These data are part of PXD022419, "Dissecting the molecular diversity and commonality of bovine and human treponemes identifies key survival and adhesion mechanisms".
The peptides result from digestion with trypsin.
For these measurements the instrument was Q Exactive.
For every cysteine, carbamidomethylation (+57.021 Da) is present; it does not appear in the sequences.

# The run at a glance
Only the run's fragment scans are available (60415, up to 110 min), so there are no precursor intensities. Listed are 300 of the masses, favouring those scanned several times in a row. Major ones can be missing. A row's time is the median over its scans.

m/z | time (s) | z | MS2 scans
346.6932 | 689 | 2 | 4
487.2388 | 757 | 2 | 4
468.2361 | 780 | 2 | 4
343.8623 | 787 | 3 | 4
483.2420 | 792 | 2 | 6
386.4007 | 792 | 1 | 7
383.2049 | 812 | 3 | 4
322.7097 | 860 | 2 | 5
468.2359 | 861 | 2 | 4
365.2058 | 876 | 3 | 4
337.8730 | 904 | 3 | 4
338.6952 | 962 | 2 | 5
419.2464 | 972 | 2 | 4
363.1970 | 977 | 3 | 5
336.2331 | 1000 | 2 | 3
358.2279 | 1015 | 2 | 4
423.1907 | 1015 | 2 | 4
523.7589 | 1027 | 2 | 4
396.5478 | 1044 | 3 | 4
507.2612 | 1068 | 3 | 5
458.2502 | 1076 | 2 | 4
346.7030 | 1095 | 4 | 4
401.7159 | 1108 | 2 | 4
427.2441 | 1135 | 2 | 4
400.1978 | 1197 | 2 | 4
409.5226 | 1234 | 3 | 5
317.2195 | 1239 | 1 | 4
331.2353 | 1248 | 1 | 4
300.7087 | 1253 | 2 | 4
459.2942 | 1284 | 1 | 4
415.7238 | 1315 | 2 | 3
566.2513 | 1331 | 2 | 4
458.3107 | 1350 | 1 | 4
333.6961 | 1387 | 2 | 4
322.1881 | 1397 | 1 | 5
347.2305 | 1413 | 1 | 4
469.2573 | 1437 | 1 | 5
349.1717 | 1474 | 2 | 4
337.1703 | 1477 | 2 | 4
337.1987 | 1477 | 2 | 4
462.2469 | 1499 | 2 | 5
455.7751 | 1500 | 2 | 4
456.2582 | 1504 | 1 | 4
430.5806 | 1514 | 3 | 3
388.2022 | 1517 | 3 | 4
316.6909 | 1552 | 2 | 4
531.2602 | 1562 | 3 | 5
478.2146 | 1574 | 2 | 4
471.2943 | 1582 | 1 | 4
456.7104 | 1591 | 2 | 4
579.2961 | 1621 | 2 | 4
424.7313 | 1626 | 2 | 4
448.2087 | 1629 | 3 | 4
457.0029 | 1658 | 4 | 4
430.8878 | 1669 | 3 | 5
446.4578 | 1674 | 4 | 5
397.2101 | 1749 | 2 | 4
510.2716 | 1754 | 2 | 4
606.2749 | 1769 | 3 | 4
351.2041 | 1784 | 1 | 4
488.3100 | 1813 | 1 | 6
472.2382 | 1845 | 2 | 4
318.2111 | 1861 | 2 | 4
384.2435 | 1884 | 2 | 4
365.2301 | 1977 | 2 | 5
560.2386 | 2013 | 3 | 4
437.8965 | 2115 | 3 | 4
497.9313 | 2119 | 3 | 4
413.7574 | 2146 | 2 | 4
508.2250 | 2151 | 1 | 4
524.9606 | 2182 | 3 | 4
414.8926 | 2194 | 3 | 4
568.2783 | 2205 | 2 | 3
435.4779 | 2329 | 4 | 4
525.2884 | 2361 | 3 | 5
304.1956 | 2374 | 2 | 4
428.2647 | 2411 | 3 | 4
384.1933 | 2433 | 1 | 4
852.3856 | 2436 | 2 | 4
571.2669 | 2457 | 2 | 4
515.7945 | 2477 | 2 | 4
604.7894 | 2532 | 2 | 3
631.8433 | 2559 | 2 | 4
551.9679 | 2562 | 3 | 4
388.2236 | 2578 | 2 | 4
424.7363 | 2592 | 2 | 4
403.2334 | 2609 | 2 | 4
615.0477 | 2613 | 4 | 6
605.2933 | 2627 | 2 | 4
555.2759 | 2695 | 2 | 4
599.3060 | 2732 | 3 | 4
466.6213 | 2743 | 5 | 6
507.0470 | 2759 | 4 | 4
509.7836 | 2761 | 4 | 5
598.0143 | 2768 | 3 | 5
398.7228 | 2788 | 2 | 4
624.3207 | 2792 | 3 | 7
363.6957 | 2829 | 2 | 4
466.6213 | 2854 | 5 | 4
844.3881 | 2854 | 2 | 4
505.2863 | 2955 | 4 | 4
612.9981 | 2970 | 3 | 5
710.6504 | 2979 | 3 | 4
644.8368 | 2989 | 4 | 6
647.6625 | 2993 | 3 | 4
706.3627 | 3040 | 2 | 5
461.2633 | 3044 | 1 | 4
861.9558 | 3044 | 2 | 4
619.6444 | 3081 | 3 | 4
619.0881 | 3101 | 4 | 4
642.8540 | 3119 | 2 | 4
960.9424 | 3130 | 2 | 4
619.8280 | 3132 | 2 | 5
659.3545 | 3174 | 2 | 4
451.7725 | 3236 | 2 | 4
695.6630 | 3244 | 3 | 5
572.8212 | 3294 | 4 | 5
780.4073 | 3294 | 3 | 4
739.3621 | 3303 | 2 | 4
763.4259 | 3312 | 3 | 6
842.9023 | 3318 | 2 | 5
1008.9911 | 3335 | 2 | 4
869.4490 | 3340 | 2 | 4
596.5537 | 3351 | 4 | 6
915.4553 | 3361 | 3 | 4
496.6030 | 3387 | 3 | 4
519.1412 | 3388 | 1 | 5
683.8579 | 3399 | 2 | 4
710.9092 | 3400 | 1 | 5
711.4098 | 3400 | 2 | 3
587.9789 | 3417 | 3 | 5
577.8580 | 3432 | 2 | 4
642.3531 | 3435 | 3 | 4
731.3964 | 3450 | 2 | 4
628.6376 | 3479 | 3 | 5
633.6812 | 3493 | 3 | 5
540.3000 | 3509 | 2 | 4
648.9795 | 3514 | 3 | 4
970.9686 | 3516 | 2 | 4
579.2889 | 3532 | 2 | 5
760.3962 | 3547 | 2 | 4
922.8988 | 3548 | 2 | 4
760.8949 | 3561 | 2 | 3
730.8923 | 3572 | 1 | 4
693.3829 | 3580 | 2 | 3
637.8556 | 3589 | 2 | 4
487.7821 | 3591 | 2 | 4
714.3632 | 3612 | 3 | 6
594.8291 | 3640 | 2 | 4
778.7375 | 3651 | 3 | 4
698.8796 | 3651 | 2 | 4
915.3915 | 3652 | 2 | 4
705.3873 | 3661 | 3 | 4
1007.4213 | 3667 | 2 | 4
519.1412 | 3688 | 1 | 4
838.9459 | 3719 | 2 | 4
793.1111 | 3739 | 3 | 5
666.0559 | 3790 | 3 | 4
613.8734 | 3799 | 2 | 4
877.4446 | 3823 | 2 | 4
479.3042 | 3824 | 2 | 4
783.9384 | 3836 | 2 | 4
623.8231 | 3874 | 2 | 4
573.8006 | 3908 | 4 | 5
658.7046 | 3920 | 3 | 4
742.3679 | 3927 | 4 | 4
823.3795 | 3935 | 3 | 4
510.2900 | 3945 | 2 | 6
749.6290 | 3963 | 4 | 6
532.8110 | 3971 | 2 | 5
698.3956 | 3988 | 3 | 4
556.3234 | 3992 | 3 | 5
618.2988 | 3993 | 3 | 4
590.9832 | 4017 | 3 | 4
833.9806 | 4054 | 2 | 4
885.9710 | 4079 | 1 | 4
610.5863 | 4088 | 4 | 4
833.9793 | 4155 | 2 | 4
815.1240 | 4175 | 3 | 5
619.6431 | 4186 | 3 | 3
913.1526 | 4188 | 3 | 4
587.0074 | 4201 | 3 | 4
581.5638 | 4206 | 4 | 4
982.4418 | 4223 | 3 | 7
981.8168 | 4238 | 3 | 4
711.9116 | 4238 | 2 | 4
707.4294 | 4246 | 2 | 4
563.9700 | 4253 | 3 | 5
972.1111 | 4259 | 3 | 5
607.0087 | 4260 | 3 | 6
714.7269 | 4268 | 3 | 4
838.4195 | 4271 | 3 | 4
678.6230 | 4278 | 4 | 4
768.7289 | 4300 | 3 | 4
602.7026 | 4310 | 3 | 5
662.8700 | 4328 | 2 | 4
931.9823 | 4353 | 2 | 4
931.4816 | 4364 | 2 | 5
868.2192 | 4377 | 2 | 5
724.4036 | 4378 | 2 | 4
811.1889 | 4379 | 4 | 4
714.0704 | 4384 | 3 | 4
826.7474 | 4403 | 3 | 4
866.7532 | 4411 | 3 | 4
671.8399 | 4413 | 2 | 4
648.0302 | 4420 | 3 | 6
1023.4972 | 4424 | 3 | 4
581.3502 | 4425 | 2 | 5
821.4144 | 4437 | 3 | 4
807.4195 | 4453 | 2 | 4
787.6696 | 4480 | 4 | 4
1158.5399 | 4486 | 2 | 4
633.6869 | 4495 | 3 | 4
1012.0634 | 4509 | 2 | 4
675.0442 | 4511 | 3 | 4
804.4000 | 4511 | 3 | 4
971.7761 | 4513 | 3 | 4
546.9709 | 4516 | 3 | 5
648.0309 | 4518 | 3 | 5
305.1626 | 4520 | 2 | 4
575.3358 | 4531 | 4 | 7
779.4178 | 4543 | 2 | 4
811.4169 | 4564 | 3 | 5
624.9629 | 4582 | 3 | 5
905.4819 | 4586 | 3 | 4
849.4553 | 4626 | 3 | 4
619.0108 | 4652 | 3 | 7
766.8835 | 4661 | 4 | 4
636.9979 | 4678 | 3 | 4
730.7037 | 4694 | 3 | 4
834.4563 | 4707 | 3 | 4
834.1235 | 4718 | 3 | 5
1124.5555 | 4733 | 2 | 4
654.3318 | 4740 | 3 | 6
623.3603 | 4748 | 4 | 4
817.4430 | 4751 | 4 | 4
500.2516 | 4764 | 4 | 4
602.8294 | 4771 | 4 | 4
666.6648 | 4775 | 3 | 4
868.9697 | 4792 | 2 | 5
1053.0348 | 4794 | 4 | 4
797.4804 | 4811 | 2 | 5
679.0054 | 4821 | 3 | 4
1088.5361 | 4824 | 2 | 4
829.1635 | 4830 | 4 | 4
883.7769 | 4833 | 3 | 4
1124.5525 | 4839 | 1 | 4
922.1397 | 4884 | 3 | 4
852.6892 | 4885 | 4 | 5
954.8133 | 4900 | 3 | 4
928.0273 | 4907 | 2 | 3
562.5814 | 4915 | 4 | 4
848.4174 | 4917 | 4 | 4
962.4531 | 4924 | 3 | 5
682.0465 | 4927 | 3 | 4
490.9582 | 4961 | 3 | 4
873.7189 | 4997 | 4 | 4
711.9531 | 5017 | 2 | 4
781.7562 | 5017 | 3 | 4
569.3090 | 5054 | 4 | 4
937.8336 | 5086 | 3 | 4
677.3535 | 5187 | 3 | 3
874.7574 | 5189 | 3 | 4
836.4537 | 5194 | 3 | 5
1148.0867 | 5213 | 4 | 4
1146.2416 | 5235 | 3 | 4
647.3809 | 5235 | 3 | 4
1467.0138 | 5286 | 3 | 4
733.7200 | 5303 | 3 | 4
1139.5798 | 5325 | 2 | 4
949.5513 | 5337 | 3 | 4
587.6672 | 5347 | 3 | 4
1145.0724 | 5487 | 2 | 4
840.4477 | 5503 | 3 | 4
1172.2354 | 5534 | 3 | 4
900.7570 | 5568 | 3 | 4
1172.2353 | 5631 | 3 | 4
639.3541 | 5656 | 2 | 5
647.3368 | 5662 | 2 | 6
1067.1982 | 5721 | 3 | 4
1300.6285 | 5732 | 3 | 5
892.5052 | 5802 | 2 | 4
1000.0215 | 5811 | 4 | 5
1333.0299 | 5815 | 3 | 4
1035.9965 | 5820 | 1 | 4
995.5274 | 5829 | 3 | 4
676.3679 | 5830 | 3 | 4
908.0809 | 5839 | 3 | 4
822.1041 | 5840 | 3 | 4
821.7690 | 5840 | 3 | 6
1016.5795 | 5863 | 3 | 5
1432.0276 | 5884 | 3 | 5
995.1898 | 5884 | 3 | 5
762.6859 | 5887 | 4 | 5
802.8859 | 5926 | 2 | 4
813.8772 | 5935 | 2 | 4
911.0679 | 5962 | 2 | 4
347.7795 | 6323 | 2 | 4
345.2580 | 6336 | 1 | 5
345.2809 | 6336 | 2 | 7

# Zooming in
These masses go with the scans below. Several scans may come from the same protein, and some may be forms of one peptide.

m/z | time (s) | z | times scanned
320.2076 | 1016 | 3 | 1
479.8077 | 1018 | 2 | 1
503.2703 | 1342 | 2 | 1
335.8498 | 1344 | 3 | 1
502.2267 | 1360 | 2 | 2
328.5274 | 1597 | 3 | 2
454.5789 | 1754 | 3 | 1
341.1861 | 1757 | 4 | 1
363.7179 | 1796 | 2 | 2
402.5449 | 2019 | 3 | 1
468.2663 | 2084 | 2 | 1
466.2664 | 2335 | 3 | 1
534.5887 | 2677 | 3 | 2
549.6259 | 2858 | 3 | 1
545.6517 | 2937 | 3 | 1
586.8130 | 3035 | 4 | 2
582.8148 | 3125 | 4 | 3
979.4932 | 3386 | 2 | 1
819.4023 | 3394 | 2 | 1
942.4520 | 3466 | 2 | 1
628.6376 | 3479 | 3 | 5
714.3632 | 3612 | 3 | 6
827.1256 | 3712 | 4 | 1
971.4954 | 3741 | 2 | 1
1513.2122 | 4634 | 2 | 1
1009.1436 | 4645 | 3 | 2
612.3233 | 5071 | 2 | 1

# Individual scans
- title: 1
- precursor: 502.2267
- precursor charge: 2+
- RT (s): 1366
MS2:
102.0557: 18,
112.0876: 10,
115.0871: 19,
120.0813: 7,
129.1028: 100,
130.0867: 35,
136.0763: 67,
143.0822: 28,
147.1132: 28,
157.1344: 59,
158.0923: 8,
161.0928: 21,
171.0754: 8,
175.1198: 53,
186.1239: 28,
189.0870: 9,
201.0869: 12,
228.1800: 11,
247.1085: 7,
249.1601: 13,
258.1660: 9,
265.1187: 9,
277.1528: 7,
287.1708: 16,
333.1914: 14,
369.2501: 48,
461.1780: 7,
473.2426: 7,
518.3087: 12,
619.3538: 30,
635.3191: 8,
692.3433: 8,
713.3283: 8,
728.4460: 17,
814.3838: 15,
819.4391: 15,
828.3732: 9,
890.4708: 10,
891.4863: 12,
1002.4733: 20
Fragment annotation: no assignments
Proposed peptides: no reliable match

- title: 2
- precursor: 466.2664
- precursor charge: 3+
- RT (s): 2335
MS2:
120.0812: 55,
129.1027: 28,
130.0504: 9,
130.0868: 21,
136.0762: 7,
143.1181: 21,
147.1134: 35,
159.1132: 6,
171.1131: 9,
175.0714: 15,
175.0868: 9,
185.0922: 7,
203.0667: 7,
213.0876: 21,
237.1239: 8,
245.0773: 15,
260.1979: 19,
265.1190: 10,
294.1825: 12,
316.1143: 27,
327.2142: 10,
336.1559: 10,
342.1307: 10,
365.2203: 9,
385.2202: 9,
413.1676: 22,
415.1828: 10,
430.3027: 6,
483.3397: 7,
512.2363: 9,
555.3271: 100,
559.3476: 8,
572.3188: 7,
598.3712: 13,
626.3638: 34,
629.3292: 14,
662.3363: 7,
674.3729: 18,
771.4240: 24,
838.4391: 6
Fragment annotation:
y1 +K: 147.11
y2 +I: 260.20
y4 +AV: 430.30
y5 +E: 559.35
y6 +D: 674.37
y7 +P: 771.42
b2 +AV: 171.11
b3 +R: 327.21
b5 +LD: 555.33
b6 +A: 626.36
b8 +PD: 838.44
y1-H2O: 129.10
y1-NH3: 130.09
a2: 143.12
a6: 598.37
PD-CO internal: 185.09
PD internal: 213.09
DE internal: 245.08
DEA internal: 316.11
PDE internal: 342.13
RLD internal: 385.22
APDE internal: 413.17
DEAV internal: 415.18
PDEAV internal: 512.24
Proposed peptides:
- AVRLDAPDEAVIK | very high, 99%
Source protein: CoA-transferase subunit beta (gctB, A0A0B7GUQ3, Treponema phagedenis)

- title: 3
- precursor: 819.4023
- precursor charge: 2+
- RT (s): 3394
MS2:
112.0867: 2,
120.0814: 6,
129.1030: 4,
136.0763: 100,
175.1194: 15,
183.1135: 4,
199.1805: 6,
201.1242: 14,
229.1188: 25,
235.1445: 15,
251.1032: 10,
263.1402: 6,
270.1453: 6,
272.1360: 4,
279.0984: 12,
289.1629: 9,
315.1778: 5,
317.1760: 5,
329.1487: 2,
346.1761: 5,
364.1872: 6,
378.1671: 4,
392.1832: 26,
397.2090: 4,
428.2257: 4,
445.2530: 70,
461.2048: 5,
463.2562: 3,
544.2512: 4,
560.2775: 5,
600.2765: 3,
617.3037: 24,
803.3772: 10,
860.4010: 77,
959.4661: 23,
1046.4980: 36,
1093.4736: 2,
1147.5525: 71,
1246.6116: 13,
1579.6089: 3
Fragment annotation:
y1 +R: 175.12
y3 +GG: 289.16
y5 +GV: 445.25
y6 +D: 560.28
y7 +G: 617.30
y8 +W: 803.38
y9 +G: 860.40
y10 +V: 959.47
y11 +S: 1046.50
y12 +T: 1147.55
y13 +V: 1246.61
b2 +ID: 229.12
b3 +Y: 392.18
y3-NH3: 272.14
y5-NH3: 428.23
y7-NH3: 600.28
a2: 201.12
a3: 364.19
YV-CO internal: 235.14
DY-CO internal: 251.10
YV internal: 263.14
DY internal: 279.10
GDGV internal: 329.15
DYV internal: 378.17
R-NH3 immonium: 112.09
Y immonium: 136.08
Proposed peptides:
- IDYVTSVGWGDGVGGR | very high, 99%
Source protein: CoA-transferase subunit beta (gctB, A0A0B7GUQ3, Treponema phagedenis)

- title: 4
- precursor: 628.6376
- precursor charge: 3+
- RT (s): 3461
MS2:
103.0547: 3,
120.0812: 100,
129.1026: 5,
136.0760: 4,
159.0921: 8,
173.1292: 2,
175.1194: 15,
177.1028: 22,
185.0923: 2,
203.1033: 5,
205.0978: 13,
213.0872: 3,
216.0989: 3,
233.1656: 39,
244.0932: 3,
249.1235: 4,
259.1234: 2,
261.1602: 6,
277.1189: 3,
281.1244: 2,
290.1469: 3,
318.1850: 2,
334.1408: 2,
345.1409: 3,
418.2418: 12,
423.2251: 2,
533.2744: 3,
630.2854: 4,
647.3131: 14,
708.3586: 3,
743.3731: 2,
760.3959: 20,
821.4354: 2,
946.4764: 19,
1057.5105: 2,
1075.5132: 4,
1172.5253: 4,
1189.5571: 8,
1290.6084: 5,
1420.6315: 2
Fragment annotation:
y1 +R: 175.12
y2 +D: 290.15
y3 +K: 418.24
y4 +D: 533.27
y5 +N: 647.31
y6 +L: 760.40
y7 +W: 946.48
y8 +E: 1075.51
y9 +N: 1189.56
y10 +T: 1290.61
b2 +FI: 261.16
b3 +G: 318.19
y5-NH3: 630.29
y6-NH3: 743.37
y8-H2O: 1057.51
y9-NH3: 1172.53
a2: 233.17
GF-CO internal: 177.10
GF internal: 205.10
TN internal: 216.10
NE internal: 244.09
FE-CO internal: 249.12
FE internal: 277.12
GFE internal: 334.14
ETN internal: 345.14
F immonium: 120.08
W immonium: 159.09
Proposed peptides:
- FIGFETNEWLNDKDR | very high, 99%
Source protein: CoA-transferase subunit beta (gctB, A0A0B7GUQ3, Treponema phagedenis)

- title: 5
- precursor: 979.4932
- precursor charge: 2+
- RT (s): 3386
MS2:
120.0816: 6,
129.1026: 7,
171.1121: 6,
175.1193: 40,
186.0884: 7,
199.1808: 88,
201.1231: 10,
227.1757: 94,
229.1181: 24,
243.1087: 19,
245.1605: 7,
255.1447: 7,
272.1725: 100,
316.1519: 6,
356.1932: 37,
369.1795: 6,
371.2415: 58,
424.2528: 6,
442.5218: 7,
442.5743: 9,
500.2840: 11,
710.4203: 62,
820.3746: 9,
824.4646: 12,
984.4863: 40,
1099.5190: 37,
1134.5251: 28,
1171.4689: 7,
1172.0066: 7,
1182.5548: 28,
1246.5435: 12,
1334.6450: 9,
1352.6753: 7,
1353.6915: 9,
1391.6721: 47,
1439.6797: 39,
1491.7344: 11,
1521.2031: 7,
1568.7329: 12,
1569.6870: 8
Fragment annotation:
y1 +R: 175.12
y2 +P: 272.17
y3 +V: 371.24
y4 +E: 500.28
y6 +PI: 710.42
y7 +N: 824.46
y8 +C: 984.49
y9 +D: 1099.52
b2 +LI: 227.18
b10: 1134.53
y2-NH3: 255.14
y10-CH4SO: 1182.55
y14-CH4SO: 1568.73
a2: 199.18
VE-CO internal: 201.12
VE internal: 229.12
VES internal: 316.15
Proposed peptides:
- LIVESGLM[+15.9949]DCNPIEVPR | very high, 99%
Source protein: CoA-transferase subunit beta (gctB, A0A0B7GUQ3, Treponema phagedenis)
Probably mixed in: LGGQIVGSISGAVMAGGSQNR [z=2] - b2 171.11, b4 356.19, y8 820.37, y14 1334.65, y15 1391.67

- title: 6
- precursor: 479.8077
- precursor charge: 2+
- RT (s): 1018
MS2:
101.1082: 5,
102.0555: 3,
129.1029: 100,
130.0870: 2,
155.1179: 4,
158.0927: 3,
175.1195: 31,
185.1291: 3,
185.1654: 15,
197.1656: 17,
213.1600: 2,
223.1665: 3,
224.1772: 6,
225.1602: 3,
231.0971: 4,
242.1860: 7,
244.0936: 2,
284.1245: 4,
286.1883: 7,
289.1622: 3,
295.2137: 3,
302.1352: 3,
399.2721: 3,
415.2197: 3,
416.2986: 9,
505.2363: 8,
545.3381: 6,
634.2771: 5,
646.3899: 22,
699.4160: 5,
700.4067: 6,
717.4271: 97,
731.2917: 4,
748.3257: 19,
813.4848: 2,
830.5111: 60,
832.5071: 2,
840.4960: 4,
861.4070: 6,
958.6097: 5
Fragment annotation:
y1 +R: 175.12
y3 +IK: 416.30
y4 +E: 545.34
y5 +T: 646.39
y6 +A: 717.43
y7 +L: 830.51
b2 +KL: 242.19
y1-NH3: 158.09
y2-NH3: 286.19
y3-NH3: 399.27
y6-H2O: 699.42
y6-NH3: 700.41
y7-NH3: 813.48
b2-H2O: 224.18
b2-NH3: 225.16
b3-H2O: 295.21
a1: 101.11
precursor: 958.61
LA internal: 185.13
TE internal: 231.10
ATE-H2O internal: 284.12
ATE internal: 302.14
LATE internal: 415.22
E immonium: 102.06
Proposed peptides:
- KLATEIKR | very high, 99%
Source protein: Small ribosomal subunit protein bS18 (rpsR, A0A0B7GW71, Treponema phagedenis)
Probably mixed in: VLNESENR [z=2] - b2 213.16, y2 289.16, y4 505.24, y5 634.28, y6 748.33, y7 861.41

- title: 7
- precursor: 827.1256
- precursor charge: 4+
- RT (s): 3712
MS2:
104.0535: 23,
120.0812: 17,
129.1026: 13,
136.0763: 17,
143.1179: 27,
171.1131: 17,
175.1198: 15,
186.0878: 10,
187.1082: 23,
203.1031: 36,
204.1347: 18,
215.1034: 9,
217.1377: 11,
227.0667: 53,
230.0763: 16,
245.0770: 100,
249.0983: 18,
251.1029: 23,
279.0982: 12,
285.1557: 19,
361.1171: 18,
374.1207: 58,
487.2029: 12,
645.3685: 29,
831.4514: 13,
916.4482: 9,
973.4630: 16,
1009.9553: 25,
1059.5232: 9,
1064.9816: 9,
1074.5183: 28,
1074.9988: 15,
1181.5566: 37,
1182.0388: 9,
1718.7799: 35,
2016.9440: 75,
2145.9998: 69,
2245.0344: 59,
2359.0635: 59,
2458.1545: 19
Fragment annotation:
y15: 1718.78
y16^2 +I: 916.45
y17^2 +N: 973.46
y18 +A: 2016.94
y19 +E: 2146.00
y20 +V: 2245.03
b2 +[+42.0106]-SD: 245.08
b3 +E: 374.12
b4 +I: 487.20
y1-H2O: 129.10
y19-NH3^2: 1064.98
b2-H2O: 227.07
AN internal: 186.09
DV-CO internal: 187.11
DV internal: 215.10
ND internal: 230.08
MND internal: 361.12
M immonium: 104.05
Proposed peptides:
- [+42.0106]-SDEIMNDVDVEANIQENMREEEQGAGGRK | high, 90%
Source protein: Small ribosomal subunit protein bS18 (rpsR, A0A0B7GW71, Treponema phagedenis)

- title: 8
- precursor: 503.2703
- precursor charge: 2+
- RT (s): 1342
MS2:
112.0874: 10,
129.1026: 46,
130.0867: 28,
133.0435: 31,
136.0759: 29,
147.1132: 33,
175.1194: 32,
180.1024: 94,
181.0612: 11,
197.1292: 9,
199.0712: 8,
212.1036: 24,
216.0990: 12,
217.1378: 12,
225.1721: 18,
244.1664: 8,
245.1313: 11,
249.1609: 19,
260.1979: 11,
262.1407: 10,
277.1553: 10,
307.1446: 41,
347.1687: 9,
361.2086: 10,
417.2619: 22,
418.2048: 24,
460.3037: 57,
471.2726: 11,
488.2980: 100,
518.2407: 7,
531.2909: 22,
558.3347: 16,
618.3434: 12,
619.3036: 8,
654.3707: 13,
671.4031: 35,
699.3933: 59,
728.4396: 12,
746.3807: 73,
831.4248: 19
Fragment annotation:
y1 +K: 147.11
y2 +C: 307.14
y4 +PN: 518.24
b3 +RIF: 417.26
b4 +A: 488.30
b6 +PN: 699.39
y1-H2O: 129.10
y1-NH3: 130.09
b4-NH3: 471.27
a4: 460.30
a6: 671.40
R-NH3 immonium: 112.09
C(cam) immonium: 133.04
Proposed peptides:
- RIFAPNCK | very high, 99%
Source protein: CoA-transferase subunit beta (gctB, A0A0B7GUQ3, Treponema phagedenis)

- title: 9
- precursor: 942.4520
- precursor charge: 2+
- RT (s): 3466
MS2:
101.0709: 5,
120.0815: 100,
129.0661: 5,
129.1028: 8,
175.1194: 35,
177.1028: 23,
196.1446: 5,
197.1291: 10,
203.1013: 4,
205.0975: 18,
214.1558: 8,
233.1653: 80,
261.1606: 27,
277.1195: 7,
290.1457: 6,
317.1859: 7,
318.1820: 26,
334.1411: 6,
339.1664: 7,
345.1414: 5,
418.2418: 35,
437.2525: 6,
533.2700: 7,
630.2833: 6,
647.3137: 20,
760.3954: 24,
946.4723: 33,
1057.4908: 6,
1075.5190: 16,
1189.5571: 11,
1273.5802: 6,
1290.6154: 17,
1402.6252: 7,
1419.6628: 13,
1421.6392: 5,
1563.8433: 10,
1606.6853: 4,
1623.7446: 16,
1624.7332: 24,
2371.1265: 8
The same neutral mass as scan 4, in a different charge state and at about the same time. The peaks in common include that scan's y3, y4, y5, y6, y7, y8, y9 and y10.
Fragment annotation:
y1 +R: 175.12
y2 +D: 290.15
y3 +K: 418.24
y4 +D: 533.27
y5 +N: 647.31
y6 +L: 760.40
y7 +W: 946.47
y8 +E: 1075.52
y9 +N: 1189.56
y10 +T: 1290.62
y11 +E: 1419.66
y13 +GF: 1623.74
b2 +FI: 261.16
b3 +G: 318.18
y5-NH3: 630.28
y10-NH3: 1273.58
y11-NH3: 1402.63
a2: 233.17
GF-CO internal: 177.10
GF internal: 205.10
FE internal: 277.12
GFE internal: 334.14
ETN internal: 345.14
F immonium: 120.08
Proposed peptides:
- FIGFETNEWLNDKDR | very high, 99%
Source protein: CoA-transferase subunit beta (gctB, A0A0B7GUQ3, Treponema phagedenis)

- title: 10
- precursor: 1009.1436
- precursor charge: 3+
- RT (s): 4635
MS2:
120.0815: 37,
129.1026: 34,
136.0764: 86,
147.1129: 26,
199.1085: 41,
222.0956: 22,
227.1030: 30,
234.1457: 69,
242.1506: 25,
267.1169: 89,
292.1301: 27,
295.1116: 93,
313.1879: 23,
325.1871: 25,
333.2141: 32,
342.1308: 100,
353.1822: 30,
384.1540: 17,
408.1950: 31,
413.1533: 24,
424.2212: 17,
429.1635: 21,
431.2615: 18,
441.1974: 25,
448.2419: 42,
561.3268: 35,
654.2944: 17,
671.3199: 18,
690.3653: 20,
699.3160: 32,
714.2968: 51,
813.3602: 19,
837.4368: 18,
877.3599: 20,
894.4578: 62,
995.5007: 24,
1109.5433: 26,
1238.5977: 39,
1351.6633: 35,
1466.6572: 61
Fragment annotation:
y1 +K: 147.11
y2 +S: 234.15
y3 +V: 333.21
y4 +D: 448.24
y5 +L: 561.33
y6 +E: 690.37
y7 +F: 837.44
y8 +G: 894.46
y9 +T: 995.50
y10 +N: 1109.54
y11 +E: 1238.60
y12 +L: 1351.66
b2 +MY: 295.11
b3 +L: 408.20
b6 +AGY: 699.32
y1-H2O: 129.10
a2: 267.12
a6: 671.32
PT internal: 199.11
PE internal: 227.10
LAG internal: 242.15
AGY internal: 292.13
PED internal: 342.13
GYY internal: 384.15
SPED internal: 429.16
PEDV internal: 441.20
F immonium: 120.08
Y immonium: 136.08
Proposed peptides:
- MYLAGYYPTSSPEDVLENTGFELDVSK | very high, 99%
Source protein: CoA-transferase subunit beta (gctB, A0A0B7GUQ3, Treponema phagedenis)

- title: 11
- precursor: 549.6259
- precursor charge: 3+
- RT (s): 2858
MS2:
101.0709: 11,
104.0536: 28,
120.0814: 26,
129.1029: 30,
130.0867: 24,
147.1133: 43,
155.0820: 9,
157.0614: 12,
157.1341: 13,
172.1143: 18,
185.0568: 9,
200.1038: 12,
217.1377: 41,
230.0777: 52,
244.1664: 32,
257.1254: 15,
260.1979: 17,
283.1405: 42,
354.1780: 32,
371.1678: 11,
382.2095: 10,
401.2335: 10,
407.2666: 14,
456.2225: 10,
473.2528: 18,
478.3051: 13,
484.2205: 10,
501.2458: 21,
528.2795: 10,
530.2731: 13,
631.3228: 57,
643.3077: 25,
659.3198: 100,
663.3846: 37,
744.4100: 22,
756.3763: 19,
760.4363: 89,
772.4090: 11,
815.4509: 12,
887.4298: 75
Fragment annotation:
y1 +K: 147.11
y2 +I: 260.20
y3 +F: 407.27
y4 +A: 478.31
y6 +GQ: 663.38
y7 +P: 760.44
b3 +MIR: 401.23
b4 +E: 530.27
b5 +E: 659.32
b6 +I: 772.41
b7 +D: 887.43
y1-H2O: 129.10
y1-NH3: 130.09
b4-NH3^2: 257.13
a2: 217.14
a5: 631.32
a6: 744.41
PG internal: 155.08
QA internal: 200.10
PGQ internal: 283.14
PGQA internal: 354.18
PGQAF internal: 501.25
IREE internal: 528.28
Q immonium: 101.07
M immonium: 104.05
F immonium: 120.08
Proposed peptides:
- MIREEIDPGQAFIK | very high, 99%
Source protein: CoA-transferase subunit beta (gctB, A0A0B7GUQ3, Treponema phagedenis)

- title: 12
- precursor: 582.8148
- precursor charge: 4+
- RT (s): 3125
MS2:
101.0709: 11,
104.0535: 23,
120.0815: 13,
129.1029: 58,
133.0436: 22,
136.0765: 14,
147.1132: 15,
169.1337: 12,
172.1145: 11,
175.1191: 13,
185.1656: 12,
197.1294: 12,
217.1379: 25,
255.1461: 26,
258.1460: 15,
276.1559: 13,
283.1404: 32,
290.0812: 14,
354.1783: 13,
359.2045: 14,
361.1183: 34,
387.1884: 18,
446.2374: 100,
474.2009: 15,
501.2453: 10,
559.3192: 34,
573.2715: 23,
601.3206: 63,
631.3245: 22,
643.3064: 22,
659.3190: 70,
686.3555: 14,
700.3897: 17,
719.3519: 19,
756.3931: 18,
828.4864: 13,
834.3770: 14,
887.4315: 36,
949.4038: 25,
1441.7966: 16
Relative to scan 11, this peptide measures about 681.37 Da heavier. Recurring here: that scan's b5, b7 and y1. Shifted by that mass: scan 11's y7 to 1441.80 (y13 here).
Fragment annotation:
y1 +K: 147.11
y2 +E: 276.16
y5 +PVE: 601.32
y6 +V: 700.39
y7 +K: 828.49
y13: 1441.80
b5: 659.32
b7 +ID: 887.43
y1-H2O: 129.10
y2-H2O: 258.15
y3-H2O: 387.19
a2: 217.14
a5: 631.32
PGQ internal: 283.14
PGQA internal: 354.18
PGQAF internal: 501.25
Q immonium: 101.07
M immonium: 104.05
F immonium: 120.08
Proposed peptides:
- MIREEIDPGQAFIKVPVEEK | high, 90%
Source protein: CoA-transferase subunit beta (gctB, A0A0B7GUQ3, Treponema phagedenis)
Probably mixed in: IVCEALIDDCISSPR [z=3] - y1 175.12, y3 359.20, y4 446.24, y5 559.32, b5 573.27, b6 686.36, y6 719.35, y7 834.38, y8 949.40

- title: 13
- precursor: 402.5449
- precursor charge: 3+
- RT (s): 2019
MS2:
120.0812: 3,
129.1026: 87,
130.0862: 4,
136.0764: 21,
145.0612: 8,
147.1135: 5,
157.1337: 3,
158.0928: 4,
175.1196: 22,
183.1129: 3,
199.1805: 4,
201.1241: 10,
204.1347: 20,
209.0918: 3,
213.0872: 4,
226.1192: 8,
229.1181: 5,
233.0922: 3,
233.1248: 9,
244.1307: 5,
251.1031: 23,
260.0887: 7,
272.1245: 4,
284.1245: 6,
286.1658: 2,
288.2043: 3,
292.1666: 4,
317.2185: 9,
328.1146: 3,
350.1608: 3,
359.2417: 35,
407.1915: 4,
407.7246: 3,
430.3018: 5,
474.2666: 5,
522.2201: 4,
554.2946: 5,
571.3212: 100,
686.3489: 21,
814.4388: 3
Fragment annotation:
y1 +R: 175.12
y2 +L: 288.20
y3 +A: 359.24
y4 +D: 474.27
y5 +P: 571.32
y5^2: 286.17
y6 +D: 686.35
y7 +K: 814.44
y7^2: 407.72
b2 +ID: 229.12
y1-NH3: 158.09
y5-NH3: 554.29
a2: 201.12
DP internal: 213.09
KD internal: 244.13
PDA internal: 284.12
YK internal: 292.17
DPD internal: 328.11
DYK internal: 407.19
DYKD internal: 522.22
Y immonium: 136.08
Proposed peptides:
- IDYKDPDALR | very high, 99%
Source protein: Small ribosomal subunit protein bS18 (rpsR, A0A0B7GW71, Treponema phagedenis)

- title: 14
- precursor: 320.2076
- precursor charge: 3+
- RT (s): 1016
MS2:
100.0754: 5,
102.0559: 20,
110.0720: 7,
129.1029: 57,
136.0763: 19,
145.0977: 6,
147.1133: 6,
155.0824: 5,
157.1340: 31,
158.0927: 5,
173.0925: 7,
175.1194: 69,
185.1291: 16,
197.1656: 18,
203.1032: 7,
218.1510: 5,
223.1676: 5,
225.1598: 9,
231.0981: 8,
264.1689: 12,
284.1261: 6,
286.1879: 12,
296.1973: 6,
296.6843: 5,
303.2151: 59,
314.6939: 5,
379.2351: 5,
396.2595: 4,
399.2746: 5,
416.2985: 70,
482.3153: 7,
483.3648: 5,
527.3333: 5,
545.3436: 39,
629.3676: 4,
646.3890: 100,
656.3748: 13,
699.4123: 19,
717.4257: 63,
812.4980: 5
Same neutral mass as scan 6, at another charge and at about the same time. Shared peaks include scan 6's y1, y3, y4, y5 and y6.
Fragment annotation:
y1 +R: 175.12
y2 +K: 303.22
y3 +I: 416.30
y4 +E: 545.34
y5 +T: 646.39
y6 +A: 717.43
y1-NH3: 158.09
y2-NH3: 286.19
y3-NH3: 399.27
y4-H2O: 527.33
y4-H2O^2: 264.17
y5-NH3: 629.37
y5-H2O^2: 314.69
y6-H2O: 699.41
y7-H2O: 812.50
b2-NH3: 225.16
b3-NH3: 296.20
b4-H2O: 396.26
AT-CO internal: 145.10
AT-H2O internal: 155.08
LA-CO internal: 157.13
AT internal: 173.09
LA internal: 185.13
TE-CO internal: 203.10
TE internal: 231.10
E immonium: 102.06
Proposed peptides:
- KLATEIKR | very high, 99%
Source protein: Small ribosomal subunit protein bS18 (rpsR, A0A0B7GW71, Treponema phagedenis)

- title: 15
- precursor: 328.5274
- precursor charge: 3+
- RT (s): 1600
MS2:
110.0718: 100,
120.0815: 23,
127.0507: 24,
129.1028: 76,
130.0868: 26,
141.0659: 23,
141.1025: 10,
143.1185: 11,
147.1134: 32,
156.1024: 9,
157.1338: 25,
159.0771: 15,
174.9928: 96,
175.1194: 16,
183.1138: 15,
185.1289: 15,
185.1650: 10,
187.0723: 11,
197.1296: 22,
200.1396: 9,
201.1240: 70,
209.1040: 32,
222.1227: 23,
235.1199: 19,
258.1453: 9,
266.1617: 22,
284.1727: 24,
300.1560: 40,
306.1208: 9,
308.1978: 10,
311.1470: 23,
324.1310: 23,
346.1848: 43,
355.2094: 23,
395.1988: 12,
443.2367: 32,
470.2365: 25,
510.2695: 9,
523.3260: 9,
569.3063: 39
Fragment annotation:
y1 +R: 175.12
y3 +GN: 346.18
y4 +P: 443.24
y4^2: 222.12
b2 +EK: 258.15
b5-H2O: 523.33
Proposed peptides:
- EKLGLPGNR | high, 90%
Source protein: CoA-transferase subunit beta (gctB, A0A0B7GUQ3, Treponema phagedenis)

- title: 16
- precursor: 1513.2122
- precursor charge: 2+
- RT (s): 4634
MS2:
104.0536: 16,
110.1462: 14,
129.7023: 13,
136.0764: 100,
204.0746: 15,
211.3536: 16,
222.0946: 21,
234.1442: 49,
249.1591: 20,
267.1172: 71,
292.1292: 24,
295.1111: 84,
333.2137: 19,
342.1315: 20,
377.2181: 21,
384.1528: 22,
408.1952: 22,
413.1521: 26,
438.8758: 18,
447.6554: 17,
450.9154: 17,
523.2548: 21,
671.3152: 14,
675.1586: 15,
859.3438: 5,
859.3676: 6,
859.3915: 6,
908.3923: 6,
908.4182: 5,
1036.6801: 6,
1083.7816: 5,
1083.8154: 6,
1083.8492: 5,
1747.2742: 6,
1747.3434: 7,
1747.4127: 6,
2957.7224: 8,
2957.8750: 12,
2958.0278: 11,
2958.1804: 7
The same neutral mass as scan 10, at another charge and at about the same time. Shared peaks include scan 10's b2, b3, y2 and y3.
Fragment annotation:
y2 +SK: 234.14
y3 +V: 333.21
b2 +MY: 295.11
b3 +L: 408.20
a2: 267.12
AGY internal: 292.13
PED internal: 342.13
GYY internal: 384.15
M immonium: 104.05
Y immonium: 136.08
Proposed peptides:
- MYLAGYYPTSSPEDVLENTGFELDVSK | low, 60%
- other | low, 40%
Source protein: CoA-transferase subunit beta (gctB, A0A0B7GUQ3, Treponema phagedenis), if the peptide is right

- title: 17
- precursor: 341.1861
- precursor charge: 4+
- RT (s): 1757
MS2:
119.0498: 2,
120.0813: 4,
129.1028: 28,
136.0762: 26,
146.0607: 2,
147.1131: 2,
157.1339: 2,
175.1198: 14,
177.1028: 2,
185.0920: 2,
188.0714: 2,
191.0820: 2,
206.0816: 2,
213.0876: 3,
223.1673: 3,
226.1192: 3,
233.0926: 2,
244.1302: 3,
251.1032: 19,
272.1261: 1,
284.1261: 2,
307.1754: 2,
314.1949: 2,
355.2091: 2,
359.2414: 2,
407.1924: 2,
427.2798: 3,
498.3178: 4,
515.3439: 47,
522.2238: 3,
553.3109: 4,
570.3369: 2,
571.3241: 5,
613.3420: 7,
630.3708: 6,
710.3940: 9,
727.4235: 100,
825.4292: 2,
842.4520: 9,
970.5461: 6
Compared with scan 13, the neutral mass is about 156.10 Da heavier. Recurring here: scan 13's y1. Shifted by that mass: scan 13's y3 to 515.34 (y4 here), y4 to 630.37 (y5 here), y5 to 727.42 (y6 here), y6 to 842.45 (y7 here), y7 to 970.55 (y8 here).
Fragment annotation:
y1 +R: 175.12
y4 +ALR: 515.34
y5 +D: 630.37
y6 +P: 727.42
y7 +D: 842.45
y8 +K: 970.55
y2-NH3: 314.19
y3-NH3: 427.28
y4-NH3: 498.32
y5-NH3: 613.34
y5-NH3^2: 307.18
y6-NH3: 710.39
y6-H2O^2: 355.21
y7-NH3: 825.43
DP-CO internal: 185.09
DP internal: 213.09
KD internal: 244.13
PDA internal: 284.13
DYK internal: 407.19
DYKD internal: 522.22
PDALR internal: 553.31
Y immonium: 136.08
Proposed peptides:
- IDYKDPDALRR | very high, 99%
Source protein: Small ribosomal subunit protein bS18 (rpsR, A0A0B7GW71, Treponema phagedenis)

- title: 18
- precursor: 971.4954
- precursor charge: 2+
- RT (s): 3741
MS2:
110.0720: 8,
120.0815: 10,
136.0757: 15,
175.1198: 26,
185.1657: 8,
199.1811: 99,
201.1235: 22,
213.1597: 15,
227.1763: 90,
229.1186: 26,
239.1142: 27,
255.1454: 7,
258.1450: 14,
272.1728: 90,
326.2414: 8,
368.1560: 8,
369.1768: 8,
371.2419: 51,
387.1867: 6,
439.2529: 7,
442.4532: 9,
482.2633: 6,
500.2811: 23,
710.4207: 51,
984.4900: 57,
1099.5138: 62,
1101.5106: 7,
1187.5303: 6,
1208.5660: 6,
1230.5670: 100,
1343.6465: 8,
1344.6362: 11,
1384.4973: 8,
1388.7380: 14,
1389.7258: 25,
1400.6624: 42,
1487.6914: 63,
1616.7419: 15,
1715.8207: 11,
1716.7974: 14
Against scan 5, this peptide measures about 16.00 Da lighter. Recurring here: scan 5's b2, y1, y2, y3, y4, y6, y8 and y9.
Fragment annotation:
y1 +R: 175.12
y2 +P: 272.17
y3 +V: 371.24
y4 +E: 500.28
y6 +PI: 710.42
y8 +CN: 984.49
y9 +D: 1099.51
y10 +M: 1230.57
y11 +L: 1343.65
y12 +G: 1400.66
y13 +S: 1487.69
y14 +E: 1616.74
y15 +V: 1715.82
b2 +LI: 227.18
b3 +V: 326.24
y2-NH3: 255.15
y4-H2O: 482.26
a2: 199.18
IV-CO internal: 185.17
VE-CO internal: 201.12
IV internal: 213.16
VE internal: 229.12
SGL internal: 258.15
ESGL internal: 387.19
PIEV internal: 439.25
Proposed peptides:
- LIVESGLMDCNPIEVPR | very high, 99%
Source protein: CoA-transferase subunit beta (gctB, A0A0B7GUQ3, Treponema phagedenis)

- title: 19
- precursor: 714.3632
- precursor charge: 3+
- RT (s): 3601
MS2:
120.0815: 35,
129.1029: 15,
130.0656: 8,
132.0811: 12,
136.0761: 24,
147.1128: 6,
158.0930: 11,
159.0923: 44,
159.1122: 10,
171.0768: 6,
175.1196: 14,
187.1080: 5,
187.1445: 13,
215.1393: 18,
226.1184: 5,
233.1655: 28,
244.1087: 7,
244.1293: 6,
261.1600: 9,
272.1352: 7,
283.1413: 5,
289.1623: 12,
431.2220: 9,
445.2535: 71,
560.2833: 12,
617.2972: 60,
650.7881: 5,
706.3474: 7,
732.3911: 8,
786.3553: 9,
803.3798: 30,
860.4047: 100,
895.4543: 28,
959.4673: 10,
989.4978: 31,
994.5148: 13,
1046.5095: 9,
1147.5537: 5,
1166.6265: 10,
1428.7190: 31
Against scan 3, this peptide measures about 503.28 Da heavier. The peaks in common include that scan's y5, y6, y7, y8, y9, y10, y11 and y12. Moved by the same mass: that scan's b2 to 732.39 (b6 here), b3 to 895.45 (b7 here).
Fragment annotation:
y1 +R: 175.12
y3 +GG: 289.16
y5 +GV: 445.25
y6 +D: 560.28
y7 +G: 617.30
y8 +W: 803.38
y9 +G: 860.40
y10 +V: 959.47
y11 +S: 1046.51
y12 +T: 1147.55
b2 +FI: 261.16
b6: 732.39
b7 +Y: 895.45
b8 +V: 994.51
y1-NH3: 158.09
y3-NH3: 272.14
y8-NH3: 786.36
b4-NH3^2: 244.13
a2: 233.17
SV-CO internal: 159.11
SV internal: 187.11
GW internal: 244.11
F immonium: 120.08
Y immonium: 136.08
W immonium: 159.09
Proposed peptides:
- FIDKIDYVTSVGWGDGVGGR | very high, 99%
Source protein: CoA-transferase subunit beta (gctB, A0A0B7GUQ3, Treponema phagedenis)

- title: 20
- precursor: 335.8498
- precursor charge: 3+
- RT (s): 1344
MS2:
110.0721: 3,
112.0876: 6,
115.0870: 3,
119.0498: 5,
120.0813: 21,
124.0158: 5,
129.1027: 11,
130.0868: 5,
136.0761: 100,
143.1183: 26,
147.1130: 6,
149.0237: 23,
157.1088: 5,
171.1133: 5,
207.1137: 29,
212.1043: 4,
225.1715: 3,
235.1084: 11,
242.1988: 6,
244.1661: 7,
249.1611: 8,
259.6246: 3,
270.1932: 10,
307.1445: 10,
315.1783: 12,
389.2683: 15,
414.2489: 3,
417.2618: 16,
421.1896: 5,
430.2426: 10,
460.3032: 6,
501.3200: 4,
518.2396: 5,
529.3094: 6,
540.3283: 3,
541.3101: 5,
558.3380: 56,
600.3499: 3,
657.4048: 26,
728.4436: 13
Same neutral mass as scan 8, at another charge and at about the same time. Shared peaks include scan 8's b3, y1, y2 and y4.
Fragment annotation:
y1 +K: 147.11
y2 +C: 307.14
y3 +N: 421.19
y4 +P: 518.24
y4^2: 259.62
b2 +RI: 270.19
b3 +F: 417.26
y1-H2O: 129.10
y1-NH3: 130.09
a2: 242.20
a3: 389.27
R-NH3 immonium: 112.09
F immonium: 120.08
Proposed peptides:
- RIFAPNCK | very high, 99%
Source protein: CoA-transferase subunit beta (gctB, A0A0B7GUQ3, Treponema phagedenis)

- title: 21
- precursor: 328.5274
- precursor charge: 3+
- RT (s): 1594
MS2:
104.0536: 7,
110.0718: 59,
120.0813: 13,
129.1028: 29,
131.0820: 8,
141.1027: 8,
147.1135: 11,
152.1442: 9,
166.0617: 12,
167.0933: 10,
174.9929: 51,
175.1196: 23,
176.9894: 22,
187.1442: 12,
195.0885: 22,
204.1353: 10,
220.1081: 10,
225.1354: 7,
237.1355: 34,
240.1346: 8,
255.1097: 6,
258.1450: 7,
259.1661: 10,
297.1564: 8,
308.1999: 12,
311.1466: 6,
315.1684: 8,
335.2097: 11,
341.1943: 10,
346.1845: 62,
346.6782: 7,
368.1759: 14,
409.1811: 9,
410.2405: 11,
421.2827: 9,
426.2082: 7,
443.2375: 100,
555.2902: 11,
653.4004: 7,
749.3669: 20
Same precursor as scan 15 and at about the same time. Shared peaks include that scan's b2, y1, y3 and y4.
Fragment annotation:
y1 +R: 175.12
y3 +GN: 346.18
y4 +P: 443.24
b2 +EK: 258.15
y4-NH3: 426.21
b2-H2O: 240.13
b4-H2O: 410.24
Proposed peptides:
- EKLGLPGNR | very high, 98%
Source protein: CoA-transferase subunit beta (gctB, A0A0B7GUQ3, Treponema phagedenis)

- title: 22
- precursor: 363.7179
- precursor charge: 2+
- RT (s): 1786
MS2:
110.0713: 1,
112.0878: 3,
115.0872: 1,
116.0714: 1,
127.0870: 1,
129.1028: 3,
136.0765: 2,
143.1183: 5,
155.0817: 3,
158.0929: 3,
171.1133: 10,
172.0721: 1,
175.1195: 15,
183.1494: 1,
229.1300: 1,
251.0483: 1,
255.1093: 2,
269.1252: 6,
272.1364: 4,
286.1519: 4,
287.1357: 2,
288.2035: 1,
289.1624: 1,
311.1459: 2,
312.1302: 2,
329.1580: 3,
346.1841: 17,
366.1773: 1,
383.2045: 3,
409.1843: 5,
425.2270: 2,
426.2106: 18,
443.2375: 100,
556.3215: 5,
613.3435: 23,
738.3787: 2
Relative to scan 15, the neutral mass is about 257.14 Da lighter. Recurring here: that scan's y1, y3 and y4.
Fragment annotation:
y1 +R: 175.12
y2 +N: 289.16
y3 +G: 346.18
y4 +P: 443.24
y5 +L: 556.32
y6 +G: 613.34
b2 +LG: 171.11
y1-NH3: 158.09
y2-NH3: 272.14
y3-NH3: 329.16
y4-H2O: 425.23
y4-NH3: 426.21
a2: 143.12
PG-CO internal: 127.09
PG internal: 155.08
GN internal: 172.07
PGN internal: 269.13
R-NH3 immonium: 112.09
Proposed peptides:
- LGLPGNR | very high, 99%
Source protein: CoA-transferase subunit beta (gctB, A0A0B7GUQ3, Treponema phagedenis)

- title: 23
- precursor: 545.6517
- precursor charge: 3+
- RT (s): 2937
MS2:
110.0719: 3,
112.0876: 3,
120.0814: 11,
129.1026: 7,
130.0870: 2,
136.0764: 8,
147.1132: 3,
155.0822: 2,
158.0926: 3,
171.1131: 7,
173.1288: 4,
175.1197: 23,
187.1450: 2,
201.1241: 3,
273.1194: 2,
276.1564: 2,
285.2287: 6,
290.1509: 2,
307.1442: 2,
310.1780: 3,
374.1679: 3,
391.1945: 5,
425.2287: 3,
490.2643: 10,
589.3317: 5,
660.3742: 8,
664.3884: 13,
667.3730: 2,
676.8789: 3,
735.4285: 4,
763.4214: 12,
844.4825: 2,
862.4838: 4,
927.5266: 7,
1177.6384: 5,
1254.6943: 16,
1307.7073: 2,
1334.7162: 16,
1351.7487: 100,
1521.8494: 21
Compared with scan 22, the neutral mass is about 908.51 Da heavier. The peaks in common include scan 22's b2 and y1. Shifted by that mass: scan 22's y3 to 1254.69 (y12 here), y4 to 1351.75 (y13 here), y6 to 1521.85 (y15 here).
Fragment annotation:
y1 +R: 175.12
y2 +D: 290.15
y3 +T: 391.19
y4 +V: 490.26
y5 +V: 589.33
y6 +A: 660.37
y9 +GPI: 927.53
y12 +GNR: 1254.69
y13 +P: 1351.75
y15 +GL: 1521.85
b2 +LG: 171.11
b9: 862.48
y1-NH3: 158.09
y2-NH3: 273.12
y3-NH3: 374.17
y13-NH3: 1334.72
y13-H2O^2: 667.37
b9-H2O: 844.48
PG internal: 155.08
VT-CO internal: 173.13
VT internal: 201.12
PGNR internal: 425.23
R-NH3 immonium: 112.09
Proposed peptides:
- LGLPGNRGPIAVVTDR | very high, 99%
Source protein: CoA-transferase subunit beta (gctB, A0A0B7GUQ3, Treponema phagedenis)

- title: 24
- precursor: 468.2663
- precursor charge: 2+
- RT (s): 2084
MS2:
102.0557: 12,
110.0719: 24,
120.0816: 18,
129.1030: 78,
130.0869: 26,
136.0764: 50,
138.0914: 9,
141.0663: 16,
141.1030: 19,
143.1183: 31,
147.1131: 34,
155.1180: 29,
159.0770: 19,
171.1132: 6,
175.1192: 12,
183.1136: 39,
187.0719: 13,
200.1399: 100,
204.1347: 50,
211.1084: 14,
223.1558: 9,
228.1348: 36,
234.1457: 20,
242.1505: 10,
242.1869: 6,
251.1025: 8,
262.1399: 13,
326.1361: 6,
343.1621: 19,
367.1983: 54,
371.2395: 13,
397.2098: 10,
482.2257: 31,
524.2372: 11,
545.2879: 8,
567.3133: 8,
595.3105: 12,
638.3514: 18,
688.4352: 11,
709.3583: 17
Fragment annotation:
y1 +K: 147.11
y2 +D: 262.14
y4 +FD: 524.24
b2 +GI: 171.11
y1-H2O: 129.10
y1-NH3: 130.09
a2: 143.12
F immonium: 120.08
Proposed peptides:
- GILKFDDK | very high, 98%
Source protein: CoA-transferase subunit beta (gctB, A0A0B7GUQ3, Treponema phagedenis)

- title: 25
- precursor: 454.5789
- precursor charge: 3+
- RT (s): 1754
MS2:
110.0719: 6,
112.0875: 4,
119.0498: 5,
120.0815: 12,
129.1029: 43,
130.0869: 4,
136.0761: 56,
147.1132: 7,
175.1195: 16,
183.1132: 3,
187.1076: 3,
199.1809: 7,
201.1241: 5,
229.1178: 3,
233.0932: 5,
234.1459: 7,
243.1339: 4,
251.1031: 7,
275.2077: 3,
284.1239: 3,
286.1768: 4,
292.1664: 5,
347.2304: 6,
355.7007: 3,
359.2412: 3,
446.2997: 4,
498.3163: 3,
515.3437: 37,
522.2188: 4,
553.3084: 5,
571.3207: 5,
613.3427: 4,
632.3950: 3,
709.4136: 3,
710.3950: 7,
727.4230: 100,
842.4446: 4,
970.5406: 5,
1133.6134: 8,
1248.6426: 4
Same neutral mass as scan 17, in a different charge state and at about the same time. Recurring here: scan 17's y1, y4, y6, y7 and y8.
Fragment annotation:
y1 +R: 175.12
y4 +ALR: 515.34
y6 +PD: 727.42
y7 +D: 842.44
y8 +K: 970.54
y9 +Y: 1133.61
y10 +D: 1248.64
b2 +ID: 229.12
y4-NH3: 498.32
y5-NH3: 613.34
y6-H2O: 709.41
y6-NH3: 710.40
y6-NH3^2: 355.70
a2: 201.12
PDA internal: 284.12
YK internal: 292.17
DYKD internal: 522.22
PDALR internal: 553.31
R-NH3 immonium: 112.09
Y immonium: 136.08
Proposed peptides:
- IDYKDPDALRR | very high, 99%
Source protein: Small ribosomal subunit protein bS18 (rpsR, A0A0B7GW71, Treponema phagedenis)

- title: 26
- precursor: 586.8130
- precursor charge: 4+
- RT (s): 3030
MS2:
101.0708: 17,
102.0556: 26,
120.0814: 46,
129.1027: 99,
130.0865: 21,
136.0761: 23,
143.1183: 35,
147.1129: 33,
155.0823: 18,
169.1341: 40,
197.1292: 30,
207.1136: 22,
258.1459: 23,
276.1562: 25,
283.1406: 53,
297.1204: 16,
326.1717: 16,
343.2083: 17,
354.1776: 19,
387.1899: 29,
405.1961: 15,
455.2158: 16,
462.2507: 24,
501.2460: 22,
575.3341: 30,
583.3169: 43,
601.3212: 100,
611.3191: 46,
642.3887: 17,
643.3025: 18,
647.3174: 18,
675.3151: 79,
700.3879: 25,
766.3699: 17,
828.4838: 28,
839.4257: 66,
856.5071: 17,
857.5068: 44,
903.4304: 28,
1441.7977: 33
Against scan 12, the neutral mass is about 15.99 Da heavier. Recurring here: that scan's y1, y2, y5, y6, y7 and y13. Moved by the same mass: scan 12's b5 to 675.32, b7 to 903.43.
Fragment annotation:
y1 +K: 147.11
y2 +E: 276.16
y3 +E: 405.20
y5 +PV: 601.32
y6 +V: 700.39
y7 +K: 828.48
y13: 1441.80
b5: 675.32
b7 +ID: 903.43
y1-H2O: 129.10
y1-NH3: 130.09
y2-H2O: 258.15
y3-H2O: 387.19
b2-CH4SO: 197.13
b5-CH4SO: 611.32
b7-CH4SO: 839.43
a5: 647.32
PG internal: 155.08
PGQ internal: 283.14
IDP internal: 326.17
PGQA internal: 354.18
EIDP internal: 455.22
PGQAF internal: 501.25
Q immonium: 101.07
E immonium: 102.06
F immonium: 120.08
Proposed peptides:
- M[+15.9949]IREEIDPGQAFIKVPVEEK | high, 90%
Source protein: CoA-transferase subunit beta (gctB, A0A0B7GUQ3, Treponema phagedenis)

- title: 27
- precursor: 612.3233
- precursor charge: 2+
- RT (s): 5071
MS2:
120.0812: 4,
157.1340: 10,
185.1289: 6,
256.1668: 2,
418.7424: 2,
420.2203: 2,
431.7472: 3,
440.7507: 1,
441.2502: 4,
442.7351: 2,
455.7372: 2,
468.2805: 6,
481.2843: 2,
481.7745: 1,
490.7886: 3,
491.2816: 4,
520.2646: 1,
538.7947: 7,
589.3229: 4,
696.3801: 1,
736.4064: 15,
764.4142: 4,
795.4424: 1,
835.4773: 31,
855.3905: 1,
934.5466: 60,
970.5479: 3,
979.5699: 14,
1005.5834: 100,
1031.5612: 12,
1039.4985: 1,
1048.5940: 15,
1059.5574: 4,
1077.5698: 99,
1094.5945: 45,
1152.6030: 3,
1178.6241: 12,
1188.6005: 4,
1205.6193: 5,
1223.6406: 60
Fragment annotation:
y7: 855.39
y10 +LAL: 1152.60
b2 +AL: 185.13
b3 +A: 256.17
a2: 157.13
precursor: 1223.64
F immonium: 120.08
Proposed peptides:
- ALALLPFVVNE plus a calcium ion in place of two protons (+37.947 Da), site not determined | very low, 35%
- other | moderate, 65%
Source protein: Small ribosomal subunit protein bS18 (rpsR, A0A0B7GW71, Treponema phagedenis), if the peptide is right

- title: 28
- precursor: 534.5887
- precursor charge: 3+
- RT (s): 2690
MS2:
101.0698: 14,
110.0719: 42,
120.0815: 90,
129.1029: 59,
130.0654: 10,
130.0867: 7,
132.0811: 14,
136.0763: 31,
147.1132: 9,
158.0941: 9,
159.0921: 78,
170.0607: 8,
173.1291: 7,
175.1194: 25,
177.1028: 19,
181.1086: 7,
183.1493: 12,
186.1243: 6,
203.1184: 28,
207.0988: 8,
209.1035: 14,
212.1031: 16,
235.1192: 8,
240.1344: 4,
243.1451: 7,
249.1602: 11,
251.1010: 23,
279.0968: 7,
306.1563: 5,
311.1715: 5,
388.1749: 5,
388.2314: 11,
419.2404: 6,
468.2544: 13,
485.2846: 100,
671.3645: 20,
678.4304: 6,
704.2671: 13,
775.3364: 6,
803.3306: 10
Fragment annotation:
y1 +R: 175.12
y3 +NV: 388.23
y4 +P: 485.28
y4^2: 243.15
y5 +W: 671.36
b6: 704.27
b7 +V: 803.33
y1-NH3: 158.09
y4-NH3: 468.25
a7: 775.34
AH-CO internal: 181.11
AH internal: 209.10
PN internal: 212.10
PNV internal: 311.17
Q immonium: 101.07
H immonium: 110.07
F immonium: 120.08
W immonium: 159.09
Proposed peptides:
- FMAHCGVQWPNVR | very high, 99%
Source protein: CoA-transferase subunit beta (gctB, A0A0B7GUQ3, Treponema phagedenis)

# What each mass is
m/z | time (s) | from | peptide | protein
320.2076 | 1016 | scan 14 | KLATEIKR | rpsR
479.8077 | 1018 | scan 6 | KLATEIKR | rpsR
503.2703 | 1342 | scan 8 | RIFAPNCK | gctB
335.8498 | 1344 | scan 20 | RIFAPNCK | gctB
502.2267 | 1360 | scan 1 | unlabelled | -
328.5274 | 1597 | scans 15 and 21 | EKLGLPGNR | gctB
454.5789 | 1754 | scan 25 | IDYKDPDALRR | rpsR
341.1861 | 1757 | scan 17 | IDYKDPDALRR | rpsR
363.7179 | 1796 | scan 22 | LGLPGNR | gctB
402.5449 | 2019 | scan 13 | IDYKDPDALR | rpsR
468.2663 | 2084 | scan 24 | GILKFDDK | gctB
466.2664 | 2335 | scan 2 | AVRLDAPDEAVIK | gctB
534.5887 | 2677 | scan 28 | FMAHCGVQWPNVR | gctB
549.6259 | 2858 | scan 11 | MIREEIDPGQAFIK | gctB
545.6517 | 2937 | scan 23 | LGLPGNRGPIAVVTDR | gctB
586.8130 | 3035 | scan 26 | M[+15.9949]IREEIDPGQAFIKVPVEEK | gctB
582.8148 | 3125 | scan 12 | MIREEIDPGQAFIKVPVEEK | gctB
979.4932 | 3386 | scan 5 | LIVESGLM[+15.9949]DCNPIEVPR | gctB
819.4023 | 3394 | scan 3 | IDYVTSVGWGDGVGGR | gctB
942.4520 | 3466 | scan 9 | FIGFETNEWLNDKDR | gctB
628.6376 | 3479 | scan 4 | FIGFETNEWLNDKDR | gctB
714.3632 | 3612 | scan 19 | FIDKIDYVTSVGWGDGVGGR | gctB
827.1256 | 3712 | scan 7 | [+42.0106]-SDEIMNDVDVEANIQENMREEEQGAGGRK | rpsR
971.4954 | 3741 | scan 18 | LIVESGLMDCNPIEVPR | gctB
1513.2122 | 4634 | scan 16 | MYLAGYYPTSSPEDVLENTGFELDVSK (uncertain) | gctB, if the peptide is right
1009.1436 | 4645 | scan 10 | MYLAGYYPTSSPEDVLENTGFELDVSK | gctB
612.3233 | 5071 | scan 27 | ALALLPFVVNE + a calcium ion in place of two protons (+37.947 Da) (site open) (only a guess) | rpsR, if the peptide is right

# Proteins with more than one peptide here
- Scans 2, 3, 4, 5, 8, 9, 10, 11, 12, 15, 18, 19, 20, 21, 22, 23, 24, 26 and 28: 14 peptides of CoA-transferase subunit beta (gctB, A0A0B7GUQ3, Treponema phagedenis). These scans cover residues 43-67, 74-101, 158-203 and 207-266 of its 266 residues. Scan 16 may belong here too.
- Scans 6, 7, 13, 14, 17 and 25: 4 peptides of Small ribosomal subunit protein bS18 (rpsR, A0A0B7GW71, Treponema phagedenis). These scans cover residues 2-30, 49-59 and 82-89 of its 102 residues. Scan 27 may belong here too.